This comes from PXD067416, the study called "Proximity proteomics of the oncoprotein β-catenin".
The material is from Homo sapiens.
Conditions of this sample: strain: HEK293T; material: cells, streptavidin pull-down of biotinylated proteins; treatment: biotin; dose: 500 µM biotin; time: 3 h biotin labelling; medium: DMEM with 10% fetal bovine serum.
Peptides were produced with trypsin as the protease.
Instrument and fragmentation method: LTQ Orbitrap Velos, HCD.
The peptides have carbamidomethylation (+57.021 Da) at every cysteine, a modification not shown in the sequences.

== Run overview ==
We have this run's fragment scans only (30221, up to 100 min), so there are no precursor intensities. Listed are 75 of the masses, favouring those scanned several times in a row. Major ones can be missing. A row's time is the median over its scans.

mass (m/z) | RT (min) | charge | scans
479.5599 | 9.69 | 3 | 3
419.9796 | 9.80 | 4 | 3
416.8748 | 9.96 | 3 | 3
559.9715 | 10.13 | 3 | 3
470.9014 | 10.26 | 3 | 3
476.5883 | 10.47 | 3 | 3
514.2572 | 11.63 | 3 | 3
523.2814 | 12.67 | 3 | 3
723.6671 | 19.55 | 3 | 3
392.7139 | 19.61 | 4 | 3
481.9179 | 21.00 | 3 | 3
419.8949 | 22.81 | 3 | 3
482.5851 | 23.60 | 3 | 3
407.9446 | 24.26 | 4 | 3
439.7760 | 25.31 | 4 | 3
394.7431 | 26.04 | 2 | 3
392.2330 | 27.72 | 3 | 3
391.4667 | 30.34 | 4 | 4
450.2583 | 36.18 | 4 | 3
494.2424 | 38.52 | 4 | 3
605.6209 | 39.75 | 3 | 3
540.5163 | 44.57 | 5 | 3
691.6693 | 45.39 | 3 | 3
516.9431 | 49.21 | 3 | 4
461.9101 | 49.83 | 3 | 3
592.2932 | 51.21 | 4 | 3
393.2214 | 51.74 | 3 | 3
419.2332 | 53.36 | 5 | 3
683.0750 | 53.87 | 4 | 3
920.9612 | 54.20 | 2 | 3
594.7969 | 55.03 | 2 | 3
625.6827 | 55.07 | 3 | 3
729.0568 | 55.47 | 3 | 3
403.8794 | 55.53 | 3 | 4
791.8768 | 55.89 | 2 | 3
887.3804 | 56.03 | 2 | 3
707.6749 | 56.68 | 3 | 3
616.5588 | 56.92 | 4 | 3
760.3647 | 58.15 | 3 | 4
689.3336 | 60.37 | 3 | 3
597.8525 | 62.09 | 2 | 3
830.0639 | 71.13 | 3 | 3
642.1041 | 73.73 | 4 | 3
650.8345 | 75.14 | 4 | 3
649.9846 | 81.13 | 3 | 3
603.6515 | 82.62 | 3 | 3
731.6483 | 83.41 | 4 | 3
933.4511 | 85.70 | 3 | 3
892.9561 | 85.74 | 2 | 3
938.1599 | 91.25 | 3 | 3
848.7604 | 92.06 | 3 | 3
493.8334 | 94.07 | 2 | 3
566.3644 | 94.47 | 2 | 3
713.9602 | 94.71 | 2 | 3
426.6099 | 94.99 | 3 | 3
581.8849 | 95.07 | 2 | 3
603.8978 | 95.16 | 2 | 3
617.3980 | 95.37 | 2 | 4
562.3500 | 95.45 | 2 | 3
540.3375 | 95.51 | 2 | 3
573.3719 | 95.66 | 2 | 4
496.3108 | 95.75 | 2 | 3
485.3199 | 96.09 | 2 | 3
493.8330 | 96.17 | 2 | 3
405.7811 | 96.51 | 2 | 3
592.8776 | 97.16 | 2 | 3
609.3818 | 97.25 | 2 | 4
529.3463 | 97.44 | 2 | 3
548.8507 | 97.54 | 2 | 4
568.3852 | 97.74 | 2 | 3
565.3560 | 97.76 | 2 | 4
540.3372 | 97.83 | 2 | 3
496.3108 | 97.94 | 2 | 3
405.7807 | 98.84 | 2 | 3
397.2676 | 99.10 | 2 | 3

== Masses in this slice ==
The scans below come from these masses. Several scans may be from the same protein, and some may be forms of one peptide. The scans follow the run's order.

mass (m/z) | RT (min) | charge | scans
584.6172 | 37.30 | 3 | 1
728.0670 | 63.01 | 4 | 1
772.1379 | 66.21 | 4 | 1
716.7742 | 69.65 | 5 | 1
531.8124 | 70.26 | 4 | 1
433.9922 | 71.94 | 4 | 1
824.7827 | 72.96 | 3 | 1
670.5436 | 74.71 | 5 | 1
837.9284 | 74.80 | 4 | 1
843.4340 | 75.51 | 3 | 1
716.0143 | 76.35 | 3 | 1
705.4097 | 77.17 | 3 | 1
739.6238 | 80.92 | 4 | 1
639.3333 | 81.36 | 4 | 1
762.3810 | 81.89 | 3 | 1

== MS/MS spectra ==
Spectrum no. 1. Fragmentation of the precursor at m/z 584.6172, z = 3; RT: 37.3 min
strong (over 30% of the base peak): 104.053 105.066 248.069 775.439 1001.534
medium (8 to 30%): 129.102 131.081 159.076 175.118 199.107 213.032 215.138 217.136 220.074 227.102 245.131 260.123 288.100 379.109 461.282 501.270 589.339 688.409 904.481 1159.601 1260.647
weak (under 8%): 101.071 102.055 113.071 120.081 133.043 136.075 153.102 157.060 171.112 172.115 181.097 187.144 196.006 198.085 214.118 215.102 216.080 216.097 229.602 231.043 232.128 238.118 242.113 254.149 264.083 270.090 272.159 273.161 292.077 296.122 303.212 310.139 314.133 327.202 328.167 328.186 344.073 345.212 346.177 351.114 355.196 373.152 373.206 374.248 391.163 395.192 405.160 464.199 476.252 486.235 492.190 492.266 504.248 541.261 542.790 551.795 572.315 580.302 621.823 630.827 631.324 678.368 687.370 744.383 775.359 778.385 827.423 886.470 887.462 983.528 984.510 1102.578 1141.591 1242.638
Best candidate: SCMLTGTPESVQSAKR
Certainty: 99%
Fragment assignments:
mz,ion
248.07,b2
1001.53,y9
104.05,Imm-M
775.44,y7
379.11,b3
501.27,y9++
217.14,internal ML-CO
589.34,y5
220.07,a2
175.12,y1
131.08,internal TG-CO
461.28,y4
904.48,y8
159.08,internal TG
1159.60,y11
227.10,internal PE
1260.65,y12
215.14,internal LT
245.13,internal ML
199.11,internal TP
260.12,internal TGT
688.41,y6
187.14,internal LT-CO
314.13,internal PES
346.18,internal MLT
631.32,y12++ isotope
242.11,internal TGT-H2O
1102.58,y10
373.21,internal LTGT
630.83,y12++
292.08,internal CM
254.15,internal LTG-H2O
621.82,y12-H2O++
133.04,Imm-C(cam)
296.12,internal PES-H2O
303.21,y2
984.51,y9-NH3
542.79,y10-H2O++
983.53,y9-H2O
264.08,internal CM-CO
464.20,a4
374.25,y3
181.10,internal TP-H2O
102.06,Imm-E
492.19,b4
1242.64,y12-H2O
572.32,y5-NH3
678.37,y13-H2O++
551.80,y10++
405.16,internal CML
1141.59,y11-H2O
351.11,a3
541.26,internal PESVQ
580.30,y11++
744.38,y14-NH3++
687.37,y13++
101.07,Imm-Q
171.11,internal TP-CO
198.09,internal QS-H2O
887.46,y8-NH3
886.47,y8-H2O
272.16,internal LTG
492.27,y9-H2O++
328.17,internal MLT-H2O
216.10,internal QS

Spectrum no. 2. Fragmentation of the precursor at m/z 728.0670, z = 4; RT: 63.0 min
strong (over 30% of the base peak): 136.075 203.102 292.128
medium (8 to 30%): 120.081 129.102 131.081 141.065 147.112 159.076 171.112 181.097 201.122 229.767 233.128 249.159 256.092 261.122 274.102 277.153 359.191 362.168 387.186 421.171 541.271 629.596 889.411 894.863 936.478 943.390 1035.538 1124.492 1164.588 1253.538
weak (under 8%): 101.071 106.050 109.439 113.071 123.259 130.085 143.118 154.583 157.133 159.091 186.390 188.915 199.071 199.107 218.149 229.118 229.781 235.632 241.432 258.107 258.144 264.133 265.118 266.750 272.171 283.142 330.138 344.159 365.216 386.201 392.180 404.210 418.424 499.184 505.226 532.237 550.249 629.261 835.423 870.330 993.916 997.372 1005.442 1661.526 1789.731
Best candidate: GTDIYLPYTPPSSESCHDGYQHQEK
Certainty: 90%
Fragment assignments:
mz,ion
136.08,Imm-Y
1253.54,b22++
181.10,y4+++
943.39,y16++
256.09,b3-H2O
129.10,y1-H2O
362.17,internal PYT
387.19,b4
274.10,b3
894.86,y15++
889.41,y7
159.08,b2
359.19,a4
147.11,y1
141.07,b2-H2O
131.08,a2
541.27,y4
101.07,Imm-Q
392.18,internal DIY
550.25,b5
386.20,y3-H2O
404.21,y3
993.92,y17++
344.16,internal PYT-H2O
532.24,b5-H2O
629.26,y16+++
130.09,y1-NH3
258.14,y2-H2O
Looks chimeric with: YQEVTNNLEFAK, charge 2, m/z 728.35; its peaks: y2 218.15, b2 292.13, y3 365.22, b3 421.17, y7 835.42, y8 936.48, y9 1035.54, y10 1164.59

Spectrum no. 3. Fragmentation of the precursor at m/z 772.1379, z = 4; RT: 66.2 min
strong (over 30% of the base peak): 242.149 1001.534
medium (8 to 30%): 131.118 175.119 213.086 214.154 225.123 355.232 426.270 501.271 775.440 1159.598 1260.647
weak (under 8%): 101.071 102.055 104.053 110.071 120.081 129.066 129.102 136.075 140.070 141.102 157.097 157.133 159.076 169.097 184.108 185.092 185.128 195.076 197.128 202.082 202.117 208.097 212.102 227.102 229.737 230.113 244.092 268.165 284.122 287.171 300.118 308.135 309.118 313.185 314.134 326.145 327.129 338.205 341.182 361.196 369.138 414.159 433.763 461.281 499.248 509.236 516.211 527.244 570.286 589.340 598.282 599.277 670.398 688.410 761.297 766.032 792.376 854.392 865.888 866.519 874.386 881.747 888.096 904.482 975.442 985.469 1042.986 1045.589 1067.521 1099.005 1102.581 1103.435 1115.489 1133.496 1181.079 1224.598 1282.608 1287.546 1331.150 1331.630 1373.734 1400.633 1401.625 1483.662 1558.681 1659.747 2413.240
Relative to scan 1, the neutral mass is about 1333.69 Da heavier. The peaks in common include scan 1's y6, y7, y8, y9, y9++, y10, y11 and y12.
Best candidate: IQIAPDSGGLPERSCMLTGTPESVQSAKR
Certainty: 99%
Fragment assignments:
mz,ion
242.15,b2
1001.53,y9
355.23,b3
225.12,b2-NH3
213.09,internal PD
175.12,y1
1159.60,y11
501.27,y9++
1260.65,y12
426.27,b4
214.15,a2
775.44,y7
185.09,internal PD-CO
313.19,internal QIA
527.24,internal PDSGGL
589.34,y5
185.13,internal IA
300.12,internal PDS
904.48,y8
1067.52,y19++
101.07,Imm-Q
227.10,internal PE
157.13,internal IA-CO
461.28,y4
1102.58,y10
141.10,internal AP-CO
159.08,internal TG
688.41,y6
1224.60,y23++
314.13,internal PES
104.05,Imm-M
1181.08,y22++
169.10,internal AP
1373.73,y13
284.12,internal APD
414.16,internal PDSGG
287.17,internal SAK
102.06,Imm-E
670.40,y6-H2O
338.21,b3-NH3
268.17,internal GLP
202.08,internal SGG

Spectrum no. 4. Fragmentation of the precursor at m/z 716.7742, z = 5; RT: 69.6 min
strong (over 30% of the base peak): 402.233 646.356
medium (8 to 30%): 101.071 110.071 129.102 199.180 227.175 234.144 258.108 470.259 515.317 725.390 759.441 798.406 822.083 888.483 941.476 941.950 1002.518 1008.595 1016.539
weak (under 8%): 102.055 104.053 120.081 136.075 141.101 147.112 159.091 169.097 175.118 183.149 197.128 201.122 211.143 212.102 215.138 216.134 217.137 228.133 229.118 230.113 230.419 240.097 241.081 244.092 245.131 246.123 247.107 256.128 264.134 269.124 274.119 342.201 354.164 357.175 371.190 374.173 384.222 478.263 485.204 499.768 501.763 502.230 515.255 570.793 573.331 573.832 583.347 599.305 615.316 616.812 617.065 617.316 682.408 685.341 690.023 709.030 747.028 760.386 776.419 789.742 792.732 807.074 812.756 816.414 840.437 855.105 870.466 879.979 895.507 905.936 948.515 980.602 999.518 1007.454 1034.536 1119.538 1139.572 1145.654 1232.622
Best candidate: LLDQIVEKGRPAPGFHHGDGPGNAVQEIMIPASK picked at isotope +1
Certainty: 95%
Fragment assignments:
mz,ion
402.23,y4
646.36,y6
822.08,b24+++
798.41,b23+++
1016.54,y9
199.18,a2
759.44,y7
888.48,y8
515.32,y5
110.07,Imm-H
258.11,internal QE
101.07,Imm-Q
129.10,y1-H2O
234.14,y2
227.18,b2
470.26,b4
102.06,Imm-E
384.22,y4-H2O
217.14,internal IM-CO
499.77,y9-H2O++
760.39,b22+++
855.11,b25+++
104.05,Imm-M
245.13,internal IM
357.18,internal LDQ
183.15,internal IP-CO
230.11,internal QE-CO
169.10,internal PA
228.13,internal VQ
342.20,b3
374.17,internal EIM
256.13,internal PAS
1034.54,b19++
244.09,internal DQ
709.03,b20+++
216.13,y2-H2O
1232.62,b24++
879.98,b16++
502.23,internal QEIM
229.12,internal LD
371.19,internal QEI
147.11,y1
583.35,b5
211.14,internal IP
120.08,Imm-F
201.12,internal LD-CO
240.10,internal QE-H2O
870.47,y8-H2O
690.02,b19+++
948.52,b17++
141.10,internal PA-CO
269.12,internal PGN
682.41,b6
212.10,internal GPG

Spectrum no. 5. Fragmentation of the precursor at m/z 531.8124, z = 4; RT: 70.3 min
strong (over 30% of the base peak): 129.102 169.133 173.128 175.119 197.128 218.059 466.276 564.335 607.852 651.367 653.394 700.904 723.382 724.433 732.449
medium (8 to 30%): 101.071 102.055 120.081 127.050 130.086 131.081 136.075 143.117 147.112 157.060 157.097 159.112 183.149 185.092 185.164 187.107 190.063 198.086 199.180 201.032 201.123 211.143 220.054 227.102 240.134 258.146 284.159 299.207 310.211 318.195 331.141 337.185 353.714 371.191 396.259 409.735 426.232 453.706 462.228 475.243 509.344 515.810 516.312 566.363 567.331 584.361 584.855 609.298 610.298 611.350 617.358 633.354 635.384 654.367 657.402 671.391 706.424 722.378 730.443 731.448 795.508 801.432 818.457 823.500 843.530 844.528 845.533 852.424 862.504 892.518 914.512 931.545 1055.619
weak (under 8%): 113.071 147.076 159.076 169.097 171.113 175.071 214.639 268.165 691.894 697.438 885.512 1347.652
Best candidate: KGLPLGSAVSSPVLFSPVGRR
Certainty: 99%
Fragment assignments:
mz,ion
724.43,b8
651.37,y12++
564.34,y10++
129.10,internal VG-CO
175.12,y1
169.13,internal PV-CO
197.13,internal PV
466.28,y8++
607.85,y11++
700.90,y13++
653.39,b7
635.38,b7-H2O
396.26,b4
120.08,Imm-F
706.42,b8-H2O
299.21,b3
516.31,y9++ isotope
566.36,b6
914.51,y8-NH3
143.12,internal GL-CO
801.43,y7-NH3
823.50,b9
515.81,y9++
671.39,y6
240.13,internal LGS-H2O
892.52,b10-H2O
183.15,internal LP-CO
185.09,internal SP
310.21,internal PVL
157.10,internal VG
818.46,y7
584.36,y5
509.34,b5
567.33,y5-NH3
318.20,b7-H2O++
187.11,internal VS
211.14,internal LP
131.08,internal SA-CO
157.06,internal SS-H2O
426.23,internal PLGSA
371.19,internal VSSP
409.74,y7++
931.55,y8
654.37,y6-NH3
353.71,b8-H2O++
258.15,internal LGS
130.09,y3+++
159.11,internal VS-CO
284.16,internal SPV
795.51,a9
171.11,internal GL
175.07,internal SS
159.08,internal SA
268.17,internal GLP
169.10,b2-NH3
691.89,y13-H2O++
147.08,internal SS-CO

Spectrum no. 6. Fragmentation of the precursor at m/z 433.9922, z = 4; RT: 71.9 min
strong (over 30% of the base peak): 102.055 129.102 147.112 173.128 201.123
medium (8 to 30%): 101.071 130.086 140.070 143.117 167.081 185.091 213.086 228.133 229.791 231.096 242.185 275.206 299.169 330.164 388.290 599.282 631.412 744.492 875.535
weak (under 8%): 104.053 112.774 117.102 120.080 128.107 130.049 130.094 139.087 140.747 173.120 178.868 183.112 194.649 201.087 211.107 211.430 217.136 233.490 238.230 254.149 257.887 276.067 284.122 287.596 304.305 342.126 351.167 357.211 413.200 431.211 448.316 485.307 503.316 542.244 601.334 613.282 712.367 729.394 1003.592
Best candidate: TVETEAVQMLKDIKK
Certainty: 99%
Fragment assignments:
mz,ion
173.13,a2
129.10,y1-H2O
102.06,Imm-E
201.12,b2
147.11,y1
101.07,Imm-Q
130.09,y1-NH3
213.09,internal ET-H2O
228.13,internal VQ
388.29,y3
744.49,y6
231.10,internal ET
875.54,y7
275.21,y2
330.16,b3
299.17,internal AVQ
242.19,internal LK
631.41,y5
357.21,internal LKD
542.24,b5-H2O
431.21,b4
104.05,Imm-M
503.32,y4
613.28,b6-H2O
201.09,internal EA
485.31,y4-H2O
413.20,b4-H2O
183.11,b2-H2O
1003.59,y8
194.65,y3++

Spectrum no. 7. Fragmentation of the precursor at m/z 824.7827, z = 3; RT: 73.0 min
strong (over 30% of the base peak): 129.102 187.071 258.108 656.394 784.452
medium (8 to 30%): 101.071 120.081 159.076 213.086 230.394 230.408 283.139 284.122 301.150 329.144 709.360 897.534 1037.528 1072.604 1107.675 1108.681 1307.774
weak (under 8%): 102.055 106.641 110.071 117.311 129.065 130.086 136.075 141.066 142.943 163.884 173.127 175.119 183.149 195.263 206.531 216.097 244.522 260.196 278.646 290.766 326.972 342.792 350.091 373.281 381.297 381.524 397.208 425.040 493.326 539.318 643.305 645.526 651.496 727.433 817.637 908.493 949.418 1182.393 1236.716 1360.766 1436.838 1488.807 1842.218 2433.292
Best candidate: GEAAPGQGQAAVKAEPLLGAPGELLK
Certainty: 90%
Fragment assignments:
mz,ion
258.11,b3
187.07,b2
129.10,y1-H2O
656.39,y6
784.45,y8
1108.68,y11 isotope
1107.68,y11
897.53,y9
283.14,internal PGQ
1072.60,y22++
301.15,a4
159.08,a2
101.07,Imm-Q
284.12,internal PGE
329.14,b4
129.07,internal GA
1236.72,y12
373.28,y3
102.06,Imm-E
260.20,y2
727.43,y7
130.09,y1-NH3
397.21,internal PGEL

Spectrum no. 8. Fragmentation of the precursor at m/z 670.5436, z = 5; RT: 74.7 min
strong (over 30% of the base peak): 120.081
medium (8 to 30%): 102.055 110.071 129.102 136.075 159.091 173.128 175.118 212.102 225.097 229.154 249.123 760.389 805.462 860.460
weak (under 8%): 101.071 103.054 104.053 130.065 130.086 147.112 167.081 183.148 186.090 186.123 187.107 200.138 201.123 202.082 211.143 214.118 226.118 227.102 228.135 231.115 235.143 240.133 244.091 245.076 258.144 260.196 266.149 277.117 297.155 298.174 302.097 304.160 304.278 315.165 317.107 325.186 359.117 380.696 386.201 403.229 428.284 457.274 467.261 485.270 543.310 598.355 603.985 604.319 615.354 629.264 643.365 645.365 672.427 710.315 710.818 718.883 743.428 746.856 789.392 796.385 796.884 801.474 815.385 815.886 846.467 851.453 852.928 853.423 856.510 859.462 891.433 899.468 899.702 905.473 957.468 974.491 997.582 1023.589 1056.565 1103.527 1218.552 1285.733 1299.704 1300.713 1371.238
Best candidate: FENLREIGNLLHPSVPISNDEDVDNKVER
Certainty: 99%
Fragment assignments:
mz,ion
120.08,Imm-F
110.07,Imm-H
249.12,a2
175.12,y1
760.39,y6
173.13,internal IS-CO
102.06,Imm-E
860.46,b15++
974.49,y8
645.37,y5
277.12,b2
183.15,internal PI-CO
859.46,y7
710.82,y12++ isotope
815.89,y14++ isotope
1300.71,b11 isotope
403.23,y3
710.32,y12++
815.39,y14++
851.45,b15-H2O++
297.16,internal ISN-H2O
187.11,internal SV
202.08,internal SN
1299.70,b11
386.20,y3-NH3
315.17,internal ISN
211.14,internal PI
244.09,internal EN
789.39,b6
1103.53,y9
359.12,internal NDE
228.14,internal NL
1218.55,y10
201.12,internal IS
718.88,b12++
304.16,y2
380.70,y6++
298.17,internal PIS
317.11,internal SND
200.14,internal NL-CO
957.47,y8-NH3
245.08,internal DE

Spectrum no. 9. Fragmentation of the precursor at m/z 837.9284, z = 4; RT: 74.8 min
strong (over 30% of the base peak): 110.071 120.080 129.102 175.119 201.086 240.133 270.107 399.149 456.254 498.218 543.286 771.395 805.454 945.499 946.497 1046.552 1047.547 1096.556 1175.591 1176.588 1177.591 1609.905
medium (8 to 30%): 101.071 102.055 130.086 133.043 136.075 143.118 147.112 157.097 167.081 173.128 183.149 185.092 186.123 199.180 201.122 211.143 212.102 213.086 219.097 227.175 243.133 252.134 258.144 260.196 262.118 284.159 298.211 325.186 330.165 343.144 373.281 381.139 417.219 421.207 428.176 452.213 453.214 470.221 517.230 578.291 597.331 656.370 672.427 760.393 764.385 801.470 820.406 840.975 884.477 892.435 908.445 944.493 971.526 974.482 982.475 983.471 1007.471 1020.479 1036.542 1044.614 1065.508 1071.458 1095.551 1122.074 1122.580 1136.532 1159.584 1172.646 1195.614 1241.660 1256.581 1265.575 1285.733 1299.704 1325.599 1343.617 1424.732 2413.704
Same neutral mass as scan 8, in a different charge state and at about the same time. Shared peaks include that scan's b11, y1, y6 and y8.
Best candidate: FENLREIGNLLHPSVPISNDEDVDNKVER
Certainty: 60%
Also possible: anything else - 40%
Fragment assignments:
mz,ion
120.08,Imm-F
110.07,Imm-H
175.12,y1
884.48,b7-H2O
760.39,y6
1299.70,b11
102.06,Imm-E
974.48,y8
1195.61,y21++
908.45,y16++

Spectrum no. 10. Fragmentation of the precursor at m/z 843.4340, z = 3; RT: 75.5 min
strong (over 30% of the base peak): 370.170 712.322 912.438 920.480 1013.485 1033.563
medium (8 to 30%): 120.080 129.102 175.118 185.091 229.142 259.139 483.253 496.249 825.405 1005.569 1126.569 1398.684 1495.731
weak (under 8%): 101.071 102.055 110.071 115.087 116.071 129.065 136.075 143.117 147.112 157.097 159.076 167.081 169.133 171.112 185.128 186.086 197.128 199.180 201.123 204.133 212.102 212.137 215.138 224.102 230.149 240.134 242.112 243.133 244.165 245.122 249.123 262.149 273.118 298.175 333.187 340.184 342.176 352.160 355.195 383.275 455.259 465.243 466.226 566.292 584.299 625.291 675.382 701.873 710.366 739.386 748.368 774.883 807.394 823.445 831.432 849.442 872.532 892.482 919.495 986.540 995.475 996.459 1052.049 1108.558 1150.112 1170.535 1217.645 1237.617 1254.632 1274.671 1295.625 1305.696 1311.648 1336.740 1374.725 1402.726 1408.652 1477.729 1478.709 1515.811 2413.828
Best candidate: LLRYESSALPSGQLTSLSEYASR
Certainty: 99%
Fragment assignments:
mz,ion
1033.56,b9
1013.49,y9
712.32,y6
912.44,y8
370.17,internal PSGQ
920.48,b8
1005.57,a9
1126.57,y10
1495.73,y14
825.41,y7
496.25,y4
185.09,internal PS
483.25,internal PSGQL
175.12,y1
1398.68,y13
892.48,a8
1311.65,y12
1402.73,b13
157.10,internal PS-CO
625.29,y5
748.37,y14++
224.10,internal PSG-H2O
849.44,b7
186.09,internal GQ
136.08,Imm-Y
101.07,Imm-Q
262.15,y2
1274.67,b12
197.13,internal LT-H2O
807.39,y7-H2O
1477.73,y14-H2O
333.19,y3
215.14,internal LT
1217.65,b11
273.12,internal SGQ
1254.63,y11
201.12,internal SL
995.48,y9-H2O
102.06,Imm-E
383.28,b3
167.08,internal PS-H2O
675.38,b5
831.43,b7-H2O
1374.73,a13
1478.71,y14-NH3
242.11,internal PSG
584.30,internal PSGQLT
185.13,internal AL
1108.56,y10-H2O
1515.81,b14
355.20,internal LPSG
245.12,y2-NH3
996.46,y9-NH3
298.18,internal LPS
199.18,a2
701.87,b13++
159.08,internal SA

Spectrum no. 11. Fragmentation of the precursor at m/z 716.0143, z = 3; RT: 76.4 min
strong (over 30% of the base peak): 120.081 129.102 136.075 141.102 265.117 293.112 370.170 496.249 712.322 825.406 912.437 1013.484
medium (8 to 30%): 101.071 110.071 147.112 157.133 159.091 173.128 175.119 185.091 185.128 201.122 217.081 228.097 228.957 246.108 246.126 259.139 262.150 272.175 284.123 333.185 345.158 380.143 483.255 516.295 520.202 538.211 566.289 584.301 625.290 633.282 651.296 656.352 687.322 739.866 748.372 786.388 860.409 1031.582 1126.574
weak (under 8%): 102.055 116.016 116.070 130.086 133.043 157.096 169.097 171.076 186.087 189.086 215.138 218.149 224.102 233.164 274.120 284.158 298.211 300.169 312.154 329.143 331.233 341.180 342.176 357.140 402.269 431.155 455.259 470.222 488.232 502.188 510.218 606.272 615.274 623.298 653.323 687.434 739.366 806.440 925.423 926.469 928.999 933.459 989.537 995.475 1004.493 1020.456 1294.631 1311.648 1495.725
Compared with scan 10, the neutral mass is about 382.26 Da lighter. Shared peaks include that scan's y6, y7, y8, y9, y10, y12, y14 and y14++. Moved by the same mass: scan 10's b8 to 538.21 (b5 here), b9 to 651.30 (b6 here), b13 to 1020.46 (b10 here).
Best candidate: YESSALPSGQLTSLSEYASR
Certainty: 99%
Fragment assignments:
mz,ion
712.32,y6
136.08,Imm-Y
1013.48,y9
912.44,y8
825.41,y7
293.11,b2
370.17,internal PSGQ
265.12,a2
496.25,y4
625.29,y5
1126.57,y10
228.10,internal SSA-H2O
483.26,internal PSGQL
246.11,internal SSA
651.30,b6
380.14,b3
175.12,y1
201.12,internal SL
173.13,internal SL-CO
262.15,y2
538.21,b5
185.13,internal AL
101.07,Imm-Q
157.13,internal AL-CO
185.09,internal PS
333.19,y3
633.28,b6-H2O
584.30,internal PSGQLT
520.20,b5-H2O
217.08,internal ES
739.87,y14-H2O++ isotope
748.37,y14++
189.09,internal TS
157.10,internal PS-CO
739.37,y14-H2O++
102.06,Imm-E
1020.46,b10
1311.65,y12
171.08,internal TS-H2O
1495.73,y14
623.30,a6
215.14,internal LT
510.22,a5
186.09,internal GQ
995.48,y9-H2O
1294.63,y12-NH3
Looks chimeric with: KLGNNCVFAPADVTSEKDVQTALALAK, charge 4, m/z 715.88; its peaks: y1 147.11, y2 218.15, y3 331.23, y4 402.27, b6 687.32, y7 687.43, b7 786.39, b8 933.46, b9 1004.49

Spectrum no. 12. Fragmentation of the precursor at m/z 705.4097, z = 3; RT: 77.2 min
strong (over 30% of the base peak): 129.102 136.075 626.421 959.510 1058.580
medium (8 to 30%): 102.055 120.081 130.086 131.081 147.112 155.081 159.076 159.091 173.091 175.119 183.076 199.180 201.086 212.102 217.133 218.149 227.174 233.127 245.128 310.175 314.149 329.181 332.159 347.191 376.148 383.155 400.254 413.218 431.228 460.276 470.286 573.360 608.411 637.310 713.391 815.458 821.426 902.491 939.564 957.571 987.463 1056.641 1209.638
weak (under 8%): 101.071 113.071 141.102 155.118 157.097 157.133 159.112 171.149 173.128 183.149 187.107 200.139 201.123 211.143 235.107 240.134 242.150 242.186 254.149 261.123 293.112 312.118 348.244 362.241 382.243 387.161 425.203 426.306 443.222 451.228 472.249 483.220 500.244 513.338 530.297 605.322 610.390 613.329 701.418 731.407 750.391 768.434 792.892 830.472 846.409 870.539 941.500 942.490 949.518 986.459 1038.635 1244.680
Best candidate: LLKASIPFSVVGSNQLIEAK
Certainty: 99%
Fragment assignments:
mz,ion
959.51,y9
129.10,y1-H2O
1058.58,y10
626.42,b6
347.19,y3
460.28,y4
314.15,internal PFS-H2O
218.15,y2
329.18,y3-H2O
939.56,b9-H2O
147.11,y1
957.57,b9
120.08,Imm-F
902.49,y8
102.06,Imm-E
199.18,a2
400.25,internal LKAS
173.09,internal EA-CO
470.29,b9-H2O++
608.41,b6-H2O
217.13,internal PF-CO
1056.64,b10
245.13,internal PF
201.09,internal EA
130.09,y1-NH3
573.36,y5
332.16,internal PFS
227.17,b2
815.46,y7
183.08,internal EA-H2O
159.08,internal AS
131.08,internal AS-CO
431.23,internal PFSV
530.30,internal PFSVV
513.34,b5
870.54,b8
187.11,internal SV
200.14,y2-H2O
1038.64,b10-H2O
941.50,y9-H2O
159.11,internal SV-CO
157.10,internal VG
387.16,internal GSNQ
242.15,internal QL
211.14,internal IP
701.42,y6
183.15,internal IP-CO
362.24,b7++
942.49,y9-NH3
101.07,Imm-Q
242.19,internal LK
1244.68,y12
235.11,internal FS
201.12,y2-NH3
443.22,internal SNQL
426.31,b4

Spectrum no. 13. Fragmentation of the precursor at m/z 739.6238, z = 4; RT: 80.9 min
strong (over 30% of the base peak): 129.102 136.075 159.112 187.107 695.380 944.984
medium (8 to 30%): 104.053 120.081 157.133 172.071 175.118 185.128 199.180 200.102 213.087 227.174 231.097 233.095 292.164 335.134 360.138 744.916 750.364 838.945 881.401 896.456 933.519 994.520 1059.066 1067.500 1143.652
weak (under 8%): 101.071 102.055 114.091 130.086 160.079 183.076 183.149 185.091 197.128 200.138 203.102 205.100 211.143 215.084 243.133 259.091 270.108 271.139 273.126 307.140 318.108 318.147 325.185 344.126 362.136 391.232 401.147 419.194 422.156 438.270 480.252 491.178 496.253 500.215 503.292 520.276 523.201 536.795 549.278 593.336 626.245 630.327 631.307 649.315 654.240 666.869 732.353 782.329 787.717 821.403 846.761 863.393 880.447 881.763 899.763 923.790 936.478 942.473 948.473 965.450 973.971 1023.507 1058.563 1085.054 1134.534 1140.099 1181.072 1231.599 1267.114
Best candidate: SVMTEEYKVPDGMVGFIIGRGGEQISR
Certainty: 99%
Fragment assignments:
mz,ion
159.11,a2
944.98,y18++
187.11,b2
695.38,y13++
136.08,Imm-Y
104.05,Imm-M
838.95,y16++
199.18,internal II-CO
994.52,y19++
744.92,y14++
227.17,internal II
292.16,internal YK
120.08,Imm-F
360.14,internal TEE
233.10,internal MT
175.12,y1
231.10,internal TE
1067.50,b9
1059.07,y20++ isotope
213.09,internal PD
896.46,y17++
923.79,y25+++
536.80,y10++
205.10,internal MT-CO
593.34,y11++
630.33,y18+++
491.18,internal MTEE
666.87,y12++
215.08,internal MT-H2O
1058.56,y20++
318.15,b3
270.11,internal PDG
102.06,Imm-E
936.48,y18-NH3++
401.15,internal PDGM
259.09,internal EE
344.13,internal MTE-H2O
942.47,y9-NH3
520.28,internal EYKV
523.20,internal TEEY
391.23,internal YKV
480.25,y9++
203.10,internal TE-CO
1140.10,y21++
503.29,y4
101.07,Imm-Q
185.09,internal PD-CO
197.13,internal VP
419.19,b4
422.16,internal EEY
500.22,internal PDGMV
362.14,internal MTE

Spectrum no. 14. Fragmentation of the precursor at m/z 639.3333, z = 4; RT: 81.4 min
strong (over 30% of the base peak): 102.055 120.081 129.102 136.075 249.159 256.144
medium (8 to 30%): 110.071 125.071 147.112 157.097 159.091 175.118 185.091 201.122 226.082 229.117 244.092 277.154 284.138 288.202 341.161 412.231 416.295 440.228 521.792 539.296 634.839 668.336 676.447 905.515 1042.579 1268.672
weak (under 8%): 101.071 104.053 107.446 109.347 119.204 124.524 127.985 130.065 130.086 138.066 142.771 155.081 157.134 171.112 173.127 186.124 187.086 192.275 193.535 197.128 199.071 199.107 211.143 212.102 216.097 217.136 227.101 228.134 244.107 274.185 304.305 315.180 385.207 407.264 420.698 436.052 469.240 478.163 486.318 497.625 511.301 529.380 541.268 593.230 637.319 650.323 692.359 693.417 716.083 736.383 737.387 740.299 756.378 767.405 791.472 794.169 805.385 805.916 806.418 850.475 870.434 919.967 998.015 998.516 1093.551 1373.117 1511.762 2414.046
Best candidate: LYPWGVVEVENPEHNDFLKLR
Certainty: 99%
Fragment assignments:
mz,ion
136.08,Imm-Y
249.16,a2
256.14,internal PW-CO
102.06,Imm-E
120.08,Imm-F
129.10,internal GV-CO
284.14,internal PW
440.23,internal PWGV
668.34,internal PWGVVE
159.09,Imm-W
341.16,internal PWG
539.30,internal PWGVV
229.12,internal VE
416.30,y3
110.07,Imm-H
175.12,y1
1042.58,y8
1268.67,y10
905.52,y7
277.15,b2
676.45,y5
634.84,y10++
157.10,internal GV
244.09,internal EN
226.08,internal EN-H2O
521.79,y8++
288.20,y2
201.12,internal VE-CO
998.52,y17++ isotope
244.11,internal WG
870.43,y14++
227.10,internal PE
919.97,y15++
212.10,internal NP
529.38,y4
385.21,internal GVVE
1511.76,y12
806.42,y13++ isotope
998.02,y17++
791.47,y6
805.92,y13++
756.38,y12++
740.30,internal PEHNDF
216.10,internal EN-CO
593.23,internal PEHND
199.11,internal PE-CO

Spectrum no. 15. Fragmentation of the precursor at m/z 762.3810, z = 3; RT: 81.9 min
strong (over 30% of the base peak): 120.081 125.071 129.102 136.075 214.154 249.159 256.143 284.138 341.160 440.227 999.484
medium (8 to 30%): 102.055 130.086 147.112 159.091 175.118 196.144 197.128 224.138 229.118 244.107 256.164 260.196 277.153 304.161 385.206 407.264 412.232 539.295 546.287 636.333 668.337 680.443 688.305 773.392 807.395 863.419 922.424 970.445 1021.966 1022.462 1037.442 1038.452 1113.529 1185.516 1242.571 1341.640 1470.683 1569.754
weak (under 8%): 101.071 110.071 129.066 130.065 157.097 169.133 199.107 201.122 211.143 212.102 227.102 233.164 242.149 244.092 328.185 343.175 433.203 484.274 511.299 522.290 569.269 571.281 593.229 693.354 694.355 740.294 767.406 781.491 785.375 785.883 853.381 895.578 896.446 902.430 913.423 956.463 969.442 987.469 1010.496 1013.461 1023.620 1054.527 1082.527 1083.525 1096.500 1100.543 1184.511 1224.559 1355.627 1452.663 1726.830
Relative to scan 14, the neutral mass is about 269.18 Da lighter. Shared peaks include scan 14's b2. Moved by the same mass: scan 14's y3 to 147.11 (y1 here), y4 to 260.20 (y2 here), y5 to 407.26 (y3 here), y6 to 522.29 (y4 here), y7 to 636.33 (y5 here).
Best candidate: LYPWGVVEVENPEHNDFLK
Certainty: 99%
Fragment assignments:
mz,ion
136.08,Imm-Y
249.16,a2
120.08,Imm-F
999.48,y8
341.16,internal PWG
440.23,internal PWGV
129.10,y1-H2O
147.11,y1
1113.53,y9
668.34,internal PWGVVE
159.09,Imm-W
277.15,b2
773.39,y6
1242.57,y10
1341.64,y11
539.30,internal PWGVV
1470.68,y12
130.09,y1-NH3
1569.75,y13
102.06,Imm-E
407.26,y3
385.21,internal GVVE
863.42,y15++
636.33,y5
260.20,y2
256.16,internal GVV
343.18,internal WGV
1096.50,y9-NH3
522.29,y4
785.88,y13++ isotope
593.23,internal PEHND
328.19,internal VVE
1452.66,y12-H2O
1224.56,y10-H2O
902.43,y7
956.46,y16++
740.29,internal PEHNDF
785.38,y13++
110.07,Imm-H
1013.46,b17++
Looks chimeric with: QLPFRGDDGIFDDNFIEER, charge 3, m/z 761.70; its peaks: y1 175.12, b2 242.15, y2 304.16, y3 433.20, y4 546.29, y5 693.35, y6 807.40, y7 922.42, y9 1184.51

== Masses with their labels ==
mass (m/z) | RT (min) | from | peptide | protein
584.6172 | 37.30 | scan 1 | SCMLTGTPESVQSAKR | FUBP1
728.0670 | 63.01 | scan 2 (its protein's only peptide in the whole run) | GTDIYLPYTPPSSESCHDGYQHQEK | QSER1 (rests on one peptide)
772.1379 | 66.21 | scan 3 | IQIAPDSGGLPERSCMLTGTPESVQSAKR | FUBP1
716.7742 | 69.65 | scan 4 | LLDQIVEKGRPAPGFHHGDGPGNAVQEIMIPASK picked at isotope +1 | FUBP1
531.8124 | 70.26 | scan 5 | KGLPLGSAVSSPVLFSPVGRR | NUP133
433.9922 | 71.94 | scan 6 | TVETEAVQMLKDIKK | PPP2R5D
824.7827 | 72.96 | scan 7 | GEAAPGQGQAAVKAEPLLGAPGELLK | HOXB9
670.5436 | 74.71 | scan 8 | FENLREIGNLLHPSVPISNDEDVDNKVER | SARS1
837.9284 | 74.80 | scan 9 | FENLREIGNLLHPSVPISNDEDVDNKVER (uncertain) | SARS1, if the peptide is right
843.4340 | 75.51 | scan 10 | LLRYESSALPSGQLTSLSEYASR | TRAP1
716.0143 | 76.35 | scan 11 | YESSALPSGQLTSLSEYASR | TRAP1
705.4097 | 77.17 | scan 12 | LLKASIPFSVVGSNQLIEAK | SEPTIN2
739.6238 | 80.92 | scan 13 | SVMTEEYKVPDGMVGFIIGRGGEQISR | FUBP1
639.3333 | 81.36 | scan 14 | LYPWGVVEVENPEHNDFLKLR | SEPTIN2
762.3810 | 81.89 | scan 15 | LYPWGVVEVENPEHNDFLK | SEPTIN2

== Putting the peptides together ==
- Scans 1, 3, 4 and 13: 4 peptides of Far upstream element-binding protein 1 (FUBP1, Q96AE4). These scans cover residues 99-125 and 134-196 of its 644 residues.
- Scans 10 and 11: 2 peptides of Heat shock protein 75 kDa, mitochondrial (TRAP1, Q12931). These scans cover residues 467-489 of its 704 residues.
- Scans 12, 14 and 15: 3 peptides of Septin-2 (SEPTIN2, Q15019). These scans cover residues 230-249 and 257-277 of its 361 residues.